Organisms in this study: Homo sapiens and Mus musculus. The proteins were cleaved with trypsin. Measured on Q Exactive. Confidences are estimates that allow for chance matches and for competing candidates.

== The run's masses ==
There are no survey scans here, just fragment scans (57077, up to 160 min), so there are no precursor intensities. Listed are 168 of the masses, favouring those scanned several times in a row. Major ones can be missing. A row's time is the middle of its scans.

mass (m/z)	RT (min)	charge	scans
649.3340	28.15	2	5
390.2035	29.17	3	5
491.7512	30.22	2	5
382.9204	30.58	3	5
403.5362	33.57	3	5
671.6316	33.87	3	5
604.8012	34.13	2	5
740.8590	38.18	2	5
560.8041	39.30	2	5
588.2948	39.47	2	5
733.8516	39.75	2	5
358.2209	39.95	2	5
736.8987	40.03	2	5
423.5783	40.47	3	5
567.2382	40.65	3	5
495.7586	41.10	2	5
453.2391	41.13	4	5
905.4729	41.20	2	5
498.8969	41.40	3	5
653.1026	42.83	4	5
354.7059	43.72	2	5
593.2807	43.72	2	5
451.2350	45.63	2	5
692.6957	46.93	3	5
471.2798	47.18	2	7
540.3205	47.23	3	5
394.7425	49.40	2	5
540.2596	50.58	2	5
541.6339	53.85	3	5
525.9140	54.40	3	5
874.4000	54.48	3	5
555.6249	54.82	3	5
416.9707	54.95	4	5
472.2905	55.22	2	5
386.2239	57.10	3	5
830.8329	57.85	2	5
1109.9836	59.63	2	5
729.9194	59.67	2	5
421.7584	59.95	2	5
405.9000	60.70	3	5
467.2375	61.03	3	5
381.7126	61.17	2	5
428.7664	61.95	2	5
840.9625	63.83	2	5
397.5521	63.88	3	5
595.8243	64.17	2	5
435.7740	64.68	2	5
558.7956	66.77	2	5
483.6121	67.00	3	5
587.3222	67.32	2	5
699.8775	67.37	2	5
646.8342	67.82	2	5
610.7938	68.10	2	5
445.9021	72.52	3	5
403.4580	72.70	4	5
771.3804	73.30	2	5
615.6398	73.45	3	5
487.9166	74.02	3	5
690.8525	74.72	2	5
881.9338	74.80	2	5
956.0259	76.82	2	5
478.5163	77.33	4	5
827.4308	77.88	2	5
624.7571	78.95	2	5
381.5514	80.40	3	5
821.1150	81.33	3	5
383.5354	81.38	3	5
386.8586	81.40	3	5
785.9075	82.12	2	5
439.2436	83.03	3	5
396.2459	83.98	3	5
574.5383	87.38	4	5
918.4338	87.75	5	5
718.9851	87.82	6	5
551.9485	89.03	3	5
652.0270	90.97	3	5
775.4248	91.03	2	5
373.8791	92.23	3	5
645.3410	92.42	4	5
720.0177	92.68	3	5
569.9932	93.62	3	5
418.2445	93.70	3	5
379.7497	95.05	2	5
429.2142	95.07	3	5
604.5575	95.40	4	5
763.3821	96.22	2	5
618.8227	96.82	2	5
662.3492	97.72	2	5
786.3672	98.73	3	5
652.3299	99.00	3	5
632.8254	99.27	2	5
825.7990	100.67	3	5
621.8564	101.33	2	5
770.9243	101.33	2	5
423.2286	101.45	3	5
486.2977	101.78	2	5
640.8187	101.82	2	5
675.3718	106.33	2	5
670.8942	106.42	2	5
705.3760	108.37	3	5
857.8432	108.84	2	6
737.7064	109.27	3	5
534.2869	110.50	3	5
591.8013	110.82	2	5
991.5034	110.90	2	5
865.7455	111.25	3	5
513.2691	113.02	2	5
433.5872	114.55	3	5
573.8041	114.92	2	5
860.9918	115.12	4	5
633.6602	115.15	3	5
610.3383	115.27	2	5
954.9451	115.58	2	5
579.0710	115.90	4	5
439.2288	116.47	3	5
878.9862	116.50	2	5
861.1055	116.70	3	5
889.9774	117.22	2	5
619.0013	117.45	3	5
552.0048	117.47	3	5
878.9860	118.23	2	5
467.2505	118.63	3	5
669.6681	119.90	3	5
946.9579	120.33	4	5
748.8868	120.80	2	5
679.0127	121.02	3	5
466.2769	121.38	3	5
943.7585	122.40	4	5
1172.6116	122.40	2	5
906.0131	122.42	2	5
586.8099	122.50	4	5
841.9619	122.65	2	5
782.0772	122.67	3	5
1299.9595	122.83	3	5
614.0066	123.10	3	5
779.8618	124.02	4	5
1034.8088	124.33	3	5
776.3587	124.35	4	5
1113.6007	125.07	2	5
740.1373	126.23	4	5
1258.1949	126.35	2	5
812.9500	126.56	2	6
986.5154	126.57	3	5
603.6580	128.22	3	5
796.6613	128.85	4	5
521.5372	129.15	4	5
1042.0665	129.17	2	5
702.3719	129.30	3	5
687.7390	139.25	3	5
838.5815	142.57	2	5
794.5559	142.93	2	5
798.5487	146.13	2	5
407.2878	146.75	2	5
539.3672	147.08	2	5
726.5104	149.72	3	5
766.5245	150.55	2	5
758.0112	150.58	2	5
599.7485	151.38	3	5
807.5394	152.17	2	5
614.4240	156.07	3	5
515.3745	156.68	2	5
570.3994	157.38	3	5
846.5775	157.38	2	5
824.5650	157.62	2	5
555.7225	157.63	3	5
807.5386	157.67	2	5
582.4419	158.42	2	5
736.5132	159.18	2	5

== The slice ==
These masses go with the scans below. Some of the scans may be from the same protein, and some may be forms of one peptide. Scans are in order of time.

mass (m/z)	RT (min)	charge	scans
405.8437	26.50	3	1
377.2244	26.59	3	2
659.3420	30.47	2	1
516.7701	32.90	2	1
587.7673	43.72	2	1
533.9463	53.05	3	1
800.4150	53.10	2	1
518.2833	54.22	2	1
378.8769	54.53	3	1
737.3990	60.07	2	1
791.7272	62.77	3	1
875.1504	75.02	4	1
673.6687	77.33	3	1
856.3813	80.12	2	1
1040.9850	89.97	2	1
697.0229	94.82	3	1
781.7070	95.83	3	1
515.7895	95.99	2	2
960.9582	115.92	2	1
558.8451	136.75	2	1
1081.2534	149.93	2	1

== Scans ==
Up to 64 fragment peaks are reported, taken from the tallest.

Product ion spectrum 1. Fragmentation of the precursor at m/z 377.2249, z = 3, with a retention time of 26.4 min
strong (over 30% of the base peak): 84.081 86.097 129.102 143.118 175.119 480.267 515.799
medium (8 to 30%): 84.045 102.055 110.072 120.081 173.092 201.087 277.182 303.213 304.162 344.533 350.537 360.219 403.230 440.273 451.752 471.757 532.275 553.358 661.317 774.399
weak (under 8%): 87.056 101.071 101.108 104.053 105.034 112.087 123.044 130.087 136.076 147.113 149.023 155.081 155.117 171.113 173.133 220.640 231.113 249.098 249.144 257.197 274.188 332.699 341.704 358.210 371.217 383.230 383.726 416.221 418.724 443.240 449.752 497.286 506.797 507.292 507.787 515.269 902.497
Peak identities: 175.119 is y1+ +R | 304.162 is y2+ +E | 403.230 is y3+ +V | 532.275 is y4+ +E | 661.317 is y5+ +E | 774.399 is y6+ +L | 902.497 is y7+ +K | 451.752 is y7++ | 515.799 is y8++ +K | 443.240 is y7-NH3++ | 506.797 is y8-H2O++ | 371.217 is precursor-H2O+++ | 84.045 is imm. E-H2O | 84.081 is imm. K-NH3 | 86.097 is imm. L/I | 101.108 is imm. K | 102.055 is imm. E | 112.087 is imm. R-NH3
Shortlist:
1. VKKLEEVER	99%

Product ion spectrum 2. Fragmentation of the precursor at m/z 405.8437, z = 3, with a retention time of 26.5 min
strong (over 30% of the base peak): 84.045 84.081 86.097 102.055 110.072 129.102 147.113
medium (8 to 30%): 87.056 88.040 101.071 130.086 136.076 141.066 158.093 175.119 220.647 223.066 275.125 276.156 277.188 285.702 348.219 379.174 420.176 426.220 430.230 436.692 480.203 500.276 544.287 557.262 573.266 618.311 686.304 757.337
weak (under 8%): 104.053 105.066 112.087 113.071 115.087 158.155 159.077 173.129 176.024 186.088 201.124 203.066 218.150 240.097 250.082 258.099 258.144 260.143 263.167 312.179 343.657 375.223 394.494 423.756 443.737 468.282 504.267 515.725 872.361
Peak identities: 175.119 is y1+ +R | 312.179 is y2+ +H | 426.220 is y3+ +N | 557.262 is y4+ +M | 686.304 is y5+ +E | 343.657 is y5++ | 757.337 is y6+ +A | 379.174 is y6++ | 872.361 is y7+ +D | 436.692 is y7++ | 480.203 is y8++ +S | 515.725 is y9++ +A | 186.088 is b2+ +NA | 240.097 is b3-NH3+ | 87.056 is a1+ | 158.093 is a2+ | 84.045 is imm. E-H2O | 88.040 is imm. D | 102.055 is imm. E | 104.053 is imm. M | 110.072 is imm. H | 112.087 is imm. R-NH3
Shortlist:
1. NAASDAEMNHR	99%

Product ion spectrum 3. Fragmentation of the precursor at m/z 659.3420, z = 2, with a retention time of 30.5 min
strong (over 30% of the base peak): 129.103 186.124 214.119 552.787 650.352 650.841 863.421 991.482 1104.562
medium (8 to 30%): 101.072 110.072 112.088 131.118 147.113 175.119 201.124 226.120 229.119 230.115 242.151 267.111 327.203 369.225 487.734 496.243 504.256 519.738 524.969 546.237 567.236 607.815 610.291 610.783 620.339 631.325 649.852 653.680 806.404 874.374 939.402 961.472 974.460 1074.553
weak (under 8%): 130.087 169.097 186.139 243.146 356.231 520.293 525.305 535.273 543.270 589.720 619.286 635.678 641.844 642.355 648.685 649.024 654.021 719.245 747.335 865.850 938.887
Peak identities: 175.119 is y1+ +R | 620.339 is y5+ | 806.404 is y7+ +GE | 863.421 is y8+ +G | 991.482 is y9+ +Q | 496.243 is y9++ | 1104.562 is y10+ +L | 552.787 is y10++ | 214.119 is b2+ +NV | 327.203 is b3+ +L | 974.460 is y9-NH3+ | 487.734 is y9-NH3++ | 186.124 is a2+ | 242.151 is int(LQ) | 101.072 is imm. Q | 112.088 is imm. R-NH3
Shortlist:
1. NVLQGGESTKER	99%

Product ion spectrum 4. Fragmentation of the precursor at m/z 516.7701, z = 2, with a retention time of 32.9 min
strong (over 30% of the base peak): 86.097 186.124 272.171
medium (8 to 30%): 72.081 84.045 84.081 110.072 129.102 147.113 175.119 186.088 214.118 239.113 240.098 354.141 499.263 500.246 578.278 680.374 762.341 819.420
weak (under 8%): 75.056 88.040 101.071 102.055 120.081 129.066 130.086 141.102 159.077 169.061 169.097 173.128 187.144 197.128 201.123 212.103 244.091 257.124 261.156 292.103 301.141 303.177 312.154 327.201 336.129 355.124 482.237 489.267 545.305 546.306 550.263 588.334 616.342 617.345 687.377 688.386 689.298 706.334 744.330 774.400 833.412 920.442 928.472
Relative to scan 3, the neutral mass is about 285.14 Da lighter. Recurring here: scan 3's b2+ and b3+. Moved by the same mass: that scan's y8+ to 578.278 (y6+ here), y9+ to 706.334 (y7+ here), y10+ to 819.420 (y8+ here).
Peak identities: 147.113 is y1+ +K | 578.278 is y6+ | 706.334 is y7+ +Q | 819.420 is y8+ +L | 214.118 is b2+ +NV | 327.201 is b3+ +L | 129.102 is y1-H2O+ | 130.086 is y1-NH3+ | 186.124 is a2+ | 244.091 is int(GGE) | 72.081 is imm. V | 84.045 is imm. E-H2O | 84.081 is imm. K-NH3 | 86.097 is imm. L/I | 101.071 is imm. Q | 102.055 is imm. E
Shortlist:
1. NVLQGGESTK	90%
Probable second peptide in the scan: HTDPVPDPR, 2+, precursor 517.26. Ions: 175.119 is y1+ | 239.113 is b2+ | 272.171 is y2+ | 354.141 is b3+ | 550.263 is b5+ | 680.374 is y6+ | 762.341 is b7+

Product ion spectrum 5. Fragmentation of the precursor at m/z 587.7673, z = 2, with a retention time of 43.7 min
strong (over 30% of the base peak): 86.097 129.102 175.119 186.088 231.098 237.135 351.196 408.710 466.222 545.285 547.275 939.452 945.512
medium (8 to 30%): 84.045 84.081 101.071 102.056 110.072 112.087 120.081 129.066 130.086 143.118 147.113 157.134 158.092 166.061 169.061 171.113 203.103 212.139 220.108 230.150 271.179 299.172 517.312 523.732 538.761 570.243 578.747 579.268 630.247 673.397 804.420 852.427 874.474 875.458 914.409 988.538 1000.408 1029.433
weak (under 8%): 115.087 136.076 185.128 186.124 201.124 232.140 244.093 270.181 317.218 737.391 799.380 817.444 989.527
Peak identities: 175.119 is y1+ +R | 545.285 is y4+ +PSW | 351.196 is y5++ +R | 408.710 is y6++ +D | 466.222 is y7++ +D | 523.732 is y8++ +D | 129.066 is b2+ +GA | 244.093 is b3+ +D | 630.247 is b6+ +DDR | 1000.408 is b9+ +PSW | 158.092 is y1-NH3+ | 799.380 is y6-NH3+ | 914.409 is y7-NH3+ | 1029.433 is y8-NH3+ | 101.071 is a2+ | 112.087 is imm. R-NH3
Shortlist:
1. GADDDRPSWR	99%

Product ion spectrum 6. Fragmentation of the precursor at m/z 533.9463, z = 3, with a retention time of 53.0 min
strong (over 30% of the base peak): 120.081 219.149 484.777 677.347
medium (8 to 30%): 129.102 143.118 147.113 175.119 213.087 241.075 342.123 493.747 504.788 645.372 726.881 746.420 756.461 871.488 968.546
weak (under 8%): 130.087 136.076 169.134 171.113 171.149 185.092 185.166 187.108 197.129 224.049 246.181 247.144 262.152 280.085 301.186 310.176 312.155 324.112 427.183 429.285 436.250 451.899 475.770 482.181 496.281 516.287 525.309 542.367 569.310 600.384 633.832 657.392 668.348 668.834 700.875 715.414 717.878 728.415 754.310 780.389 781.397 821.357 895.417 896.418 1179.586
Peak identities: 175.119 is y1+ +R | 600.384 is y5+ | 715.414 is y6+ +D | 504.788 is y8++ +HR | 569.310 is y9++ +E | 633.832 is y10++ +E | 677.347 is y11++ +S | 451.899 is y11+++ | 726.881 is y12++ +V | 247.144 is b2+ +FV | 496.281 is y8-NH3++ | 668.348 is y11-H2O++ | 668.834 is y11-NH3++ | 717.878 is y12-H2O++ | 219.149 is a2+ | 187.108 is int(VS) | 120.081 is imm. F
Shortlist:
1. FVSEEHRDLALQR	99%
Probable second peptide in the scan: VPDVDIKGPK, 2+, precursor 534.31. Ions: 147.113 is y1+ | 197.129 is b2+ | 301.186 is y3+ | 312.155 is b3+ | 429.285 is y4+ | 542.367 is y5+ | 657.392 is y6+ | 756.461 is y7+ | 871.488 is y8+ | 968.546 is y9+

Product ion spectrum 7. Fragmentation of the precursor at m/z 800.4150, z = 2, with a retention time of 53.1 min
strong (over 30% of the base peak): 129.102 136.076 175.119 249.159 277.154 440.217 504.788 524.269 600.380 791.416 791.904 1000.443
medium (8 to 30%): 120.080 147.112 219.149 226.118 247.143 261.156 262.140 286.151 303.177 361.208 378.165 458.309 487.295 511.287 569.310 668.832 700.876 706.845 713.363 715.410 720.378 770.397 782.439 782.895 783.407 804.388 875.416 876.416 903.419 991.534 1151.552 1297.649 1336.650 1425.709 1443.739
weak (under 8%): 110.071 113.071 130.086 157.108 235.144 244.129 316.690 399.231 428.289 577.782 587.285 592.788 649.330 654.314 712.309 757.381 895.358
Same neutral mass as scan 6, in a different charge state and at about the same time. Shared peaks include that scan's b2+, y1+, y5+, y6+, y8++ and y9++.
Peak identities: 175.119 is y1+ +R | 303.177 is y2+ +Q | 487.295 is y4+ +AL | 600.380 is y5+ +L | 715.410 is y6+ +D | 504.788 is y8++ +HR | 569.310 is y9++ +E | 247.143 is b2+ +FV | 1000.443 is b8+ | 592.788 is b10++ +LA | 1297.649 is b11+ +L | 649.330 is b11++ | 1425.709 is b12+ +Q | 713.363 is b12++ | 157.108 is y1-H2O+ | 286.151 is y2-NH3+ | 399.231 is y3-NH3+ | 991.534 is y8-NH3+ | 1336.650 is y11-NH3+ | 668.832 is y11-NH3++ | 219.149 is a2+ | 791.416 is precursor-H2O++ | 791.904 is precursor-NH3++ | 110.071 is imm. H | 120.080 is imm. F
Shortlist:
1. FVSEEHRDLALQR	99%

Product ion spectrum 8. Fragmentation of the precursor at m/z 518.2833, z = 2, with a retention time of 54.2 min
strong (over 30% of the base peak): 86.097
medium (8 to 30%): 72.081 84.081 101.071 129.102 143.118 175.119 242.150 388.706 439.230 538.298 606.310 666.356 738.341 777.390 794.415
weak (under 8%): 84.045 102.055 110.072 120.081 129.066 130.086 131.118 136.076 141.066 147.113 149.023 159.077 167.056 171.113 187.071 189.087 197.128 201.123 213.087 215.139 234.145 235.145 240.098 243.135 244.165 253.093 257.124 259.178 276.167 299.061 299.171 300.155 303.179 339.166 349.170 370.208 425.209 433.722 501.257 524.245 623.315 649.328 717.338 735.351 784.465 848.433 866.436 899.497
Peak identities: 175.119 is y1+ +R | 276.167 is y2+ +T | 439.230 is y3+ +Y | 538.298 is y4+ +V | 666.356 is y5+ +Q | 794.415 is y6+ +Q | 129.066 is b2+ +AG | 242.150 is b3+ +I | 370.208 is b4+ +Q | 649.328 is y5-NH3+ | 777.390 is y6-NH3+ | 388.706 is y6-H2O++ | 101.071 is a2+ | 143.118 is int(GI-CO) | 171.113 is int(GI) | 257.124 is int(QQ) | 299.171 is int(GIQ) | 72.081 is imm. V | 84.045 is imm. Q-NH3 | 86.097 is imm. L/I | 136.076 is imm. Y
Shortlist:
1. AGIQQVYTR	99%

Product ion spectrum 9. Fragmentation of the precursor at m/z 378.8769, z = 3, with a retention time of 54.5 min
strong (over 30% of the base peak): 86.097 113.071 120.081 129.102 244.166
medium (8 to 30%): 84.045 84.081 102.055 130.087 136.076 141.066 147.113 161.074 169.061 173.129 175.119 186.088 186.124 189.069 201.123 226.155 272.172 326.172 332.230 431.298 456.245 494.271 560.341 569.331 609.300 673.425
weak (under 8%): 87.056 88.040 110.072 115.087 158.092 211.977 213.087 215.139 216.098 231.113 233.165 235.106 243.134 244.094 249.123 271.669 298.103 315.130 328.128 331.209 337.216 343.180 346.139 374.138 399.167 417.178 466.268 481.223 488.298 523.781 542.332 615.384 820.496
Peak identities: 147.113 is y1+ +K | 332.230 is y3+ +GK | 431.298 is y4+ +V | 560.341 is y5+ +E | 673.425 is y6+ +L | 337.216 is y6++ | 820.496 is y7+ +F | 186.088 is b2+ +AN | 315.130 is b3+ +E | 129.102 is y1-H2O+ | 130.087 is y1-NH3+ | 542.332 is y5-H2O+ | 271.669 is y5-H2O++ | 466.268 is y8-H2O++ | 523.781 is y9-NH3++ | 169.061 is b2-NH3+ | 298.103 is b3-NH3+ | 158.092 is a2+ | 84.045 is imm. E-H2O | 84.081 is imm. K-NH3 | 86.097 is imm. L/I | 87.056 is imm. N | 102.055 is imm. E | 120.081 is imm. F
Shortlist:
1. ANEFLEVGKK	99%

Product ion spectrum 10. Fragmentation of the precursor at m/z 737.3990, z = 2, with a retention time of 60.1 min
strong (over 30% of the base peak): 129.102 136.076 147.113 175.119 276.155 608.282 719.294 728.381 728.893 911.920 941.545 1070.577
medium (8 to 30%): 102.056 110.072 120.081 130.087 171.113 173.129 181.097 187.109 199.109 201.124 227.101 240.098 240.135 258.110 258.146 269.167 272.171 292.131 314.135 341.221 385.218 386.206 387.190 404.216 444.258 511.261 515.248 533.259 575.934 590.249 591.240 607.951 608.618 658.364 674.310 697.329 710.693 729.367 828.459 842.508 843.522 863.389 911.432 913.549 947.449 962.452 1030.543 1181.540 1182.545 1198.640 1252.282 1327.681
Peak identities: 147.113 is y1+ +K | 276.155 is y2+ +E | 404.216 is y3+ +Q | 533.259 is y4+ +E | 1030.543 is y9+ | 201.124 is b2+ +SL | 444.258 is b4+ +SR | 828.459 is b8+ | 941.545 is b9+ +I | 1070.577 is b10+ +E | 1198.640 is b11+ +Q | 1327.681 is b12+ +E | 129.102 is y1-H2O+ | 130.087 is y1-NH3+ | 258.146 is y2-H2O+ | 386.206 is y3-H2O+ | 387.190 is y3-NH3+ | 515.248 is y4-H2O+ | 173.129 is a2+ | 913.549 is a9+ | 728.893 is precursor-NH3++ | 240.098 is int(EQ-H2O) | 258.110 is int(EQ) | 102.056 is imm. E
Shortlist:
1. SLSRPSSLIEQEK	99%

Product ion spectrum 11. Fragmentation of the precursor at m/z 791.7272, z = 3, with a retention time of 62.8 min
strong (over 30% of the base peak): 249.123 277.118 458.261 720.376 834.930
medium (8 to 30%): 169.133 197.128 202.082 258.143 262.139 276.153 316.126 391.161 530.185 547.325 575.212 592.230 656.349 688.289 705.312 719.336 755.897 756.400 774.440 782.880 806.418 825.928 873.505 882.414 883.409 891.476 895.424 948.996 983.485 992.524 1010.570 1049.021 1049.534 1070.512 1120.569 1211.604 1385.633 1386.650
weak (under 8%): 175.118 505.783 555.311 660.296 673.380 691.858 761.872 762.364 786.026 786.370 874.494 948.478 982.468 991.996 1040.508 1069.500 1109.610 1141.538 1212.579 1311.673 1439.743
Peak identities: 262.139 is y2+ +DK | 458.261 is y4+ +PV | 673.380 is y6+ +SK | 774.440 is y7+ +T | 873.505 is y8+ +V | 1010.570 is y9+ +H | 505.783 is y9++ | 1109.610 is y10+ +V | 555.311 is y10++ | 1311.673 is y12+ +SD | 656.349 is y12++ | 691.858 is y13++ +A | 1439.743 is y14+ +G | 720.376 is y14++ | 755.897 is y15++ +A | 806.418 is y16++ +T | 834.930 is y17++ +G | 891.476 is y18++ +I | 948.478 is y19++ +N | 991.996 is y20++ +S | 1049.021 is y21++ +N | 277.118 is b2+ +FE | 391.161 is b3+ +N | 592.230 is b5+ +SN | 705.312 is b6+ +I | 825.928 is y17-H2O++ | 983.485 is y20-NH3++ | 1040.508 is y21-NH3++ | 575.212 is b5-NH3+ | 688.289 is b6-NH3+ | 249.123 is a2+ | 169.133 is int(PV-CO) | 197.128 is int(PV) | 202.082 is int(NS) | 316.126 is int(NSN) | 756.400 is y15++ M+1
Shortlist:
1. FENSNIGTAGASDVHVTSKPVDK	99%

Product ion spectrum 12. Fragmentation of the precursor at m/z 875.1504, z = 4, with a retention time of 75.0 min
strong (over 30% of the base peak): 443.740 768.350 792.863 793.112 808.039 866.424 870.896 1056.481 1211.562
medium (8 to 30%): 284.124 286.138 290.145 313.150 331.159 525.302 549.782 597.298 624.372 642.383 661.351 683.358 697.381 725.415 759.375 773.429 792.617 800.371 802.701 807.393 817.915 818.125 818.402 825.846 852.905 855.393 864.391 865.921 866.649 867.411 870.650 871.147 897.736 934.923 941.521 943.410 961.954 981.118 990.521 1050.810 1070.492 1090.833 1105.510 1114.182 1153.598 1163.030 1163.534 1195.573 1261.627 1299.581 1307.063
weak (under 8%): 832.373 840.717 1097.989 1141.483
Peak identities: 290.145 is y2+ +DR | 443.740 is y7++ | 549.782 is y9++ +PD | 800.371 is y14++ | 934.923 is y17++ +GPD | 1070.492 is y19++ +RD | 768.350 is y20+++ +Y | 897.736 is y24+++ | 943.410 is y25+++ +H | 981.118 is y26+++ +L | 1056.481 is y28+++ +PE | 331.159 is b4+ | 807.393 is b8+ | 1195.573 is b12+ | 313.150 is b4-H2O+ | 870.650 is precursor-H2O++++ | 870.896 is precursor-NH3++++ | 871.147 is precursor-NH3++++ M+1
Shortlist:
1. GTATPELHTATDYRDGPDGNSNEPDTRPLEDR	90%

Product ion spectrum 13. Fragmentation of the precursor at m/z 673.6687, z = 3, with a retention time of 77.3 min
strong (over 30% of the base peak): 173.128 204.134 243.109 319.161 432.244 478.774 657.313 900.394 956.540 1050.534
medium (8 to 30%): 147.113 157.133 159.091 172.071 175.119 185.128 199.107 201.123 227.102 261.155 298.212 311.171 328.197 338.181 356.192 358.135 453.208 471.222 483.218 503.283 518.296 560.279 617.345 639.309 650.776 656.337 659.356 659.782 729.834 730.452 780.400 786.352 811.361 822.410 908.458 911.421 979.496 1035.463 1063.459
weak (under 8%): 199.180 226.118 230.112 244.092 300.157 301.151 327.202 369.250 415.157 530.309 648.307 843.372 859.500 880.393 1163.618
Peak identities: 147.113 is y1+ +K | 261.155 is y2+ +N | 518.296 is y4+ +KE | 730.452 is y6+ +IV | 956.540 is y8+ +PE | 478.774 is y8++ | 657.313 is b6+ | 786.352 is b7+ +E | 843.372 is b8+ +G | 900.394 is b9+ +G | 1063.459 is b10+ +Y | 1035.463 is a10+ | 244.092 is int(EGG) | 159.091 is imm. W
Shortlist:
1. RGEAGWEGGYPEIVKENK	99%

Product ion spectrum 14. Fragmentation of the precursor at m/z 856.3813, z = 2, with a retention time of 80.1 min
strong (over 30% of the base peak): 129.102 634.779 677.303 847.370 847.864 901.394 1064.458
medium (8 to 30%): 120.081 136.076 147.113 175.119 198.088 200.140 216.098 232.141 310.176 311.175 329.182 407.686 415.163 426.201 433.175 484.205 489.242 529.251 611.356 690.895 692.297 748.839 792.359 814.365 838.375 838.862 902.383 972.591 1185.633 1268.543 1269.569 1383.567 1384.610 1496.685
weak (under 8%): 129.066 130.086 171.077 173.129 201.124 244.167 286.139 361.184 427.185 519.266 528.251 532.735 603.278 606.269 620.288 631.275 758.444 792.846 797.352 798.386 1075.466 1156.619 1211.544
Peak identities: 175.119 is y1+ +R | 232.141 is y2+ +G | 361.184 is y3+ +E | 489.242 is y5+ +GA | 620.288 is y6+ +M | 677.303 is y7+ +G | 814.365 is y8+ +H | 407.686 is y8++ | 901.394 is y9+ +S | 1064.458 is y10+ +Y | 532.735 is y10++ | 1211.544 is y11+ +F | 606.269 is y11++ | 1268.543 is y12+ +G | 634.779 is y12++ | 1383.567 is y13+ +D | 692.297 is y13++ | 748.839 is y14++ +L | 792.359 is y15++ +S | 216.098 is b2+ +QS | 329.182 is b3+ +L | 198.088 is b2-H2O+ | 311.175 is b3-H2O+ | 426.201 is b4-H2O+ | 427.185 is b4-NH3+ | 484.205 is b5-NH3+ | 631.275 is b6-NH3+ | 847.370 is precursor-H2O++ | 847.864 is precursor-NH3++ | 129.066 is int(GA) | 173.129 is int(SL-CO) | 201.124 is int(SL) | 286.139 is int(LDG) | 120.081 is imm. F | 136.076 is imm. Y
Shortlist:
1. QSLDGFYSHGMGAEGR	99%

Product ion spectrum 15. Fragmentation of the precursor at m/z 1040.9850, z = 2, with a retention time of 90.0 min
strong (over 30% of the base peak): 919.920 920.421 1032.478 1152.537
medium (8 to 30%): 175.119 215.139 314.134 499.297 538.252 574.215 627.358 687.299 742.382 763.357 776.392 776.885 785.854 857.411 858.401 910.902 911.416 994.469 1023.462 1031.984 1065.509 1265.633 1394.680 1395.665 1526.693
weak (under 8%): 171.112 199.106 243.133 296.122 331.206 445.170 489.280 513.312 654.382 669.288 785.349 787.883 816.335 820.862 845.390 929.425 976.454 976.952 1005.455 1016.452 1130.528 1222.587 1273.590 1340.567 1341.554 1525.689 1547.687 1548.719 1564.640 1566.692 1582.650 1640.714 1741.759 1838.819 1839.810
Peak identities: 175.119 is y1+ +R | 331.206 is y3+ +GV | 499.297 is y5+ +PA | 627.358 is y7+ +GA | 742.382 is y8+ +D | 857.411 is y9+ +D | 994.469 is y10+ +H | 1065.509 is y11+ +A | 1152.537 is y12+ +S | 1265.633 is y13+ +L | 1394.680 is y14+ +E | 1525.689 is y15+ +M | 763.357 is y15++ | 1640.714 is y16+ +D | 820.862 is y16++ | 1741.759 is y17+ +T | 1838.819 is y18+ +P | 919.920 is y18++ | 976.454 is y19++ +L | 243.133 is b2+ +EL | 687.299 is b6+ | 816.335 is b7+ +E | 929.425 is b8+ +L | 1016.452 is b9+ +S | 1582.650 is b15+ | 910.902 is y18-H2O++ | 538.252 is b5-H2O+ | 669.288 is b6-H2O+ | 911.416 is b8-H2O+ | 1564.640 is b15-H2O+ | 215.139 is a2+ | 1031.984 is precursor-H2O++ | 1032.478 is precursor-NH3++ | 171.112 is int(PT-CO) | 199.106 is int(PT) | 296.122 is int(PTD-H2O) | 314.134 is int(PTD) | 445.170 is int(PTDM) | 574.215 is int(PTDME) | 920.421 is y18++ M+1 | 976.952 is y19++ M+1 | 1526.693 is y15+ M+1 | 1839.810 is y18+ M+1
Shortlist:
1. ELPTDMELSAHDDGAPAGVR	99%

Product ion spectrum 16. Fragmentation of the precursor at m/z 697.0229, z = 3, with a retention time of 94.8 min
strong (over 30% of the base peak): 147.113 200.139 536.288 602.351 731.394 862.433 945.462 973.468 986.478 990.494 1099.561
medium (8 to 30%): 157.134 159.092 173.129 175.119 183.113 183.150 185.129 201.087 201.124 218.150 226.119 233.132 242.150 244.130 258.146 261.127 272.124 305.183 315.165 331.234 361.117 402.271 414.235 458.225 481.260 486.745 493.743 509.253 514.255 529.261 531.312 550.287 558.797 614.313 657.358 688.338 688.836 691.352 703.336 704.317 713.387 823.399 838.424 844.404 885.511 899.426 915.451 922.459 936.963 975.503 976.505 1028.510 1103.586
Peak identities: 147.113 is y1+ +K | 218.150 is y2+ +A | 331.234 is y3+ +L | 402.271 is y4+ +A | 531.312 is y5+ +E | 602.351 is y6+ +A | 731.394 is y7+ +E | 862.433 is y8+ +M | 990.494 is y9+ +Q | 1103.586 is y10+ +L | 945.462 is y17++ | 200.139 is b2+ +AK | 315.165 is b3+ +D | 414.235 is b4+ +V | 529.261 is b5+ +D | 657.358 is b6+ +K | 458.225 is b8++ +EE | 986.478 is b9+ +A | 493.743 is b9++ | 1099.561 is b10+ +L | 550.287 is b10++ | 614.313 is b11++ +Q | 201.124 is y2-NH3+ | 713.387 is y7-H2O+ | 973.468 is y9-NH3+ | 486.745 is y9-H2O++ | 183.113 is b2-NH3+ | 157.134 is int(AL-CO) | 185.129 is int(AL) | 201.087 is int(EA) | 242.150 is int(LQ) | 244.130 is int(KD) | 258.146 is int(KE) | 272.124 is int(AEA)
Shortlist:
1. AKDVDKEEALQMEAEALAK	99%

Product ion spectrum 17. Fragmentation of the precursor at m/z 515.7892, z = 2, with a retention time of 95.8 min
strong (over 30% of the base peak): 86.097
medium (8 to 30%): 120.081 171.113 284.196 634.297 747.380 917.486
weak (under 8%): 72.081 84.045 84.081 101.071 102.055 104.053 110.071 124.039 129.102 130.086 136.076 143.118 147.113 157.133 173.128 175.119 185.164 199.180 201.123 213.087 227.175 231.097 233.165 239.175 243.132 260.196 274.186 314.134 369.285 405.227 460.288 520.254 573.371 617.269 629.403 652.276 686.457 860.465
Peak identities: 175.119 is y1+ +R | 274.186 is y2+ +V | 405.227 is y3+ +M | 520.254 is y4+ +D | 634.297 is y5+ +N | 747.380 is y6+ +I | 860.465 is y7+ +L | 917.486 is y8+ +G | 171.113 is b2+ +IG | 284.196 is b3+ +L | 617.269 is y5-NH3+ | 143.118 is a2+ | 199.180 is int(LI-CO) | 227.175 is int(LI) | 72.081 is imm. V | 86.097 is imm. L/I | 104.053 is imm. M
Shortlist:
1. IGLINDMVR	99%

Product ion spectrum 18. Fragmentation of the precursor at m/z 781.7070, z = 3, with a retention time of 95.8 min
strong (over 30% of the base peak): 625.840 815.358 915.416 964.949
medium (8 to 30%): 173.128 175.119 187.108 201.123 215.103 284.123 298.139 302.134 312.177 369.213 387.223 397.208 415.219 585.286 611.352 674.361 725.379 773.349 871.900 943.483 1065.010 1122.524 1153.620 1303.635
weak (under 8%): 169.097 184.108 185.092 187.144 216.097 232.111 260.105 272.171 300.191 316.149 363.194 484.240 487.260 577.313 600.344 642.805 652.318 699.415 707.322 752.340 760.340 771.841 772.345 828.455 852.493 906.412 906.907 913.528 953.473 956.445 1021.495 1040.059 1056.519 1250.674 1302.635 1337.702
Peak identities: 175.119 is y1+ +R | 312.177 is y2+ +H | 725.379 is y5+ +QRE | 363.194 is y5++ | 585.286 is y9++ | 642.805 is y10++ +D | 707.322 is y11++ +E | 771.841 is y12++ +E | 815.358 is y13++ +S | 871.900 is y14++ +L | 915.416 is y15++ +S | 964.949 is y16++ +V | 1021.495 is y17++ +L | 1065.010 is y18++ +S | 1122.524 is y19++ +D | 215.103 is b2+ +VD | 302.134 is b3+ +S | 415.219 is b4+ +L | 906.412 is y15-H2O++ | 906.907 is y15-NH3++ | 956.445 is y16-NH3++ | 284.123 is b3-H2O+ | 397.208 is b4-H2O+ | 187.108 is a2+ | 387.223 is a4+ | 173.128 is int(SL-CO) | 201.123 is int(SL) | 298.139 is int(DSL-H2O) | 300.191 is int(SLV) | 316.149 is int(DSL) | 772.345 is y12++ M+1
Shortlist:
1. VDSLVSLSEEDLESDQREHR	99%
Probable second peptide in the scan: EPSPPIDEVINTPR, 2+, precursor 782.41. Ions: 272.171 is y2+ | 487.260 is y4+ | 600.344 is y5+ | 699.415 is y6+ | 828.455 is y7+ | 943.483 is y8+ | 1153.620 is y10+ | 1250.674 is y11+ | 1337.702 is y12+

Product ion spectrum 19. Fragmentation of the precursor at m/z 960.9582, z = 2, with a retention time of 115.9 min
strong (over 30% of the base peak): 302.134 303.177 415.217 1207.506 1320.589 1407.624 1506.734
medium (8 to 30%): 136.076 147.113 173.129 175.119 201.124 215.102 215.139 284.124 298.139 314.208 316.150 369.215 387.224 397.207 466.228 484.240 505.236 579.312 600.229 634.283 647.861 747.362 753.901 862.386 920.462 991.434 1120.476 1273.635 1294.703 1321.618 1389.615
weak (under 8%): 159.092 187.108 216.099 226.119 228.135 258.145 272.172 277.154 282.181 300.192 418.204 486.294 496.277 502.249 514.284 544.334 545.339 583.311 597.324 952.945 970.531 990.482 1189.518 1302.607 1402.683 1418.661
Compared with scan 18, this peptide measures about 422.20 Da lighter. Shared peaks include scan 18's b2+, b3+, b4+ and y1+. Shifted by that mass: scan 18's y5+ to 303.177 (y2+ here).
Peak identities: 175.119 is y1+ +R | 303.177 is y2+ +Q | 418.204 is y3+ +D | 505.236 is y4+ +S | 634.283 is y5+ +E | 747.362 is y6+ +L | 862.386 is y7+ +D | 991.434 is y8+ +E | 1120.476 is y9+ +E | 1207.506 is y10+ +S | 1320.589 is y11+ +L | 1407.624 is y12+ +S | 215.102 is b2+ +VD | 302.134 is b3+ +S | 415.217 is b4+ +L | 514.284 is b5+ +V | 1389.615 is y12-H2O+ | 284.124 is b3-H2O+ | 397.207 is b4-H2O+ | 496.277 is b5-H2O+ | 583.311 is b6-H2O+ | 187.108 is a2+ | 387.224 is a4+ | 486.294 is a5+ | 173.129 is int(SL-CO) | 201.124 is int(SL) | 282.181 is int(SLV-H2O) | 298.139 is int(DSL-H2O) | 300.192 is int(SLV) | 316.150 is int(DSL)
Shortlist:
1. VDSLVSLSEEDLESDQR	99%

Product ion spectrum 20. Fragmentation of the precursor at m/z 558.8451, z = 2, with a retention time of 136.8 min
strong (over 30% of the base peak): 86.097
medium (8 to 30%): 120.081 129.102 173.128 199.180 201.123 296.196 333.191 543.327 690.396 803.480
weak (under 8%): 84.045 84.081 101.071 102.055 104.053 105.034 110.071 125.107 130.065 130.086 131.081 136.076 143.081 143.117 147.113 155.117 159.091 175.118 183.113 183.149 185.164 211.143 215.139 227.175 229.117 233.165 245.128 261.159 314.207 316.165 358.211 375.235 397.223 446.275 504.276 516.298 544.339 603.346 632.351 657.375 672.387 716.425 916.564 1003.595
Peak identities: 147.113 is y1+ +K | 333.191 is y2+ +W | 446.275 is y3+ +L | 543.327 is y4+ +P | 690.396 is y5+ +F | 803.480 is y6+ +I | 916.564 is y7+ +I | 1003.595 is y8+ +S | 201.123 is b2+ +LS | 314.207 is b3+ +I | 129.102 is y1-H2O+ | 130.086 is y1-NH3+ | 316.165 is y2-NH3+ | 183.113 is b2-H2O+ | 296.196 is b3-H2O+ | 173.128 is a2+ | 183.149 is int(PL-CO) | 199.180 is int(II-CO) | 211.143 is int(PL) | 227.175 is int(II) | 233.165 is int(IF-CO) | 245.128 is int(FP) | 261.159 is int(IF) | 358.211 is int(IFP) | 397.223 is int(PLW) | 84.081 is imm. K-NH3 | 86.097 is imm. L/I | 120.081 is imm. F | 159.091 is imm. W
Shortlist:
1. LSIIFPLWK	99%

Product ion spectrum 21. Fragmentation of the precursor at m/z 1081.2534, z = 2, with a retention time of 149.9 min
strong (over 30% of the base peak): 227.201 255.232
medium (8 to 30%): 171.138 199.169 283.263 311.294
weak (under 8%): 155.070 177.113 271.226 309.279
Peak identities: -
Shortlist: none found

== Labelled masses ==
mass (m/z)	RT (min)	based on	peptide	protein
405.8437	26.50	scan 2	NAASDAEMNHR	AKAP13
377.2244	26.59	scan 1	VKKLEEVER	EIF3A
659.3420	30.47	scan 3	NVLQGGESTKER	AKAP13
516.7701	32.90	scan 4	NVLQGGESTK	AKAP13
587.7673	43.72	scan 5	GADDDRPSWR	EIF3A
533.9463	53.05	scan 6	FVSEEHRDLALQR	ESRP1
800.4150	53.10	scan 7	FVSEEHRDLALQR	ESRP1
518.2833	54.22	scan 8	AGIQQVYTR	CUL1
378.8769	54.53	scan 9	ANEFLEVGKK	EIF3A
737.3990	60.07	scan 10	SLSRPSSLIEQEK	AKAP13
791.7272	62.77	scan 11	FENSNIGTAGASDVHVTSKPVDK	AKAP13
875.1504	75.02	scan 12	GTATPELHTATDYRDGPDGNSNEPDTRPLEDR	AKAP13
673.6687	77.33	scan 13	RGEAGWEGGYPEIVKENK	NSUN2
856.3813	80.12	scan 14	QSLDGFYSHGMGAEGR	AKAP13
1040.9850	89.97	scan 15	ELPTDMELSAHDDGAPAGVR	AKAP13
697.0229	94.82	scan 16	AKDVDKEEALQMEAEALAK	PIK3C2A
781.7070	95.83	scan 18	VDSLVSLSEEDLESDQREHR	AKAP13
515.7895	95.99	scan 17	IGLINDMVR	EIF3A
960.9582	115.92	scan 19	VDSLVSLSEEDLESDQR	AKAP13
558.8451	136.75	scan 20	LSIIFPLWK	PIK3C2A
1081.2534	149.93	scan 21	unassigned	-

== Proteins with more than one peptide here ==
- Scans 1, 5, 9 and 17: 4 peptides of Eukaryotic translation initiation factor 3 subunit A (EIF3A, Q14152). These scans cover residues 15-24, 368-376, 848-856 and 981-990 of its 1382 residues.
- Scans 2, 3, 4, 10, 11, 12, 14, 15, 18 and 19: 10 peptides of A-kinase anchor protein 13 (AKAP13, Q12802). These scans cover residues 496-530, 812-843, 1194-1213, 1506-1521, 1571-1581, 1640-1659 and 2561-2573 of its 2813 residues.
- Scans 16 and 20: 2 peptides of Phosphatidylinositol 4-phosphate 3-kinase C2 domain-containing subunit alpha (PIK3C2A, O00443). These scans cover residues 23-41 and 1473-1481 of its 1686 residues.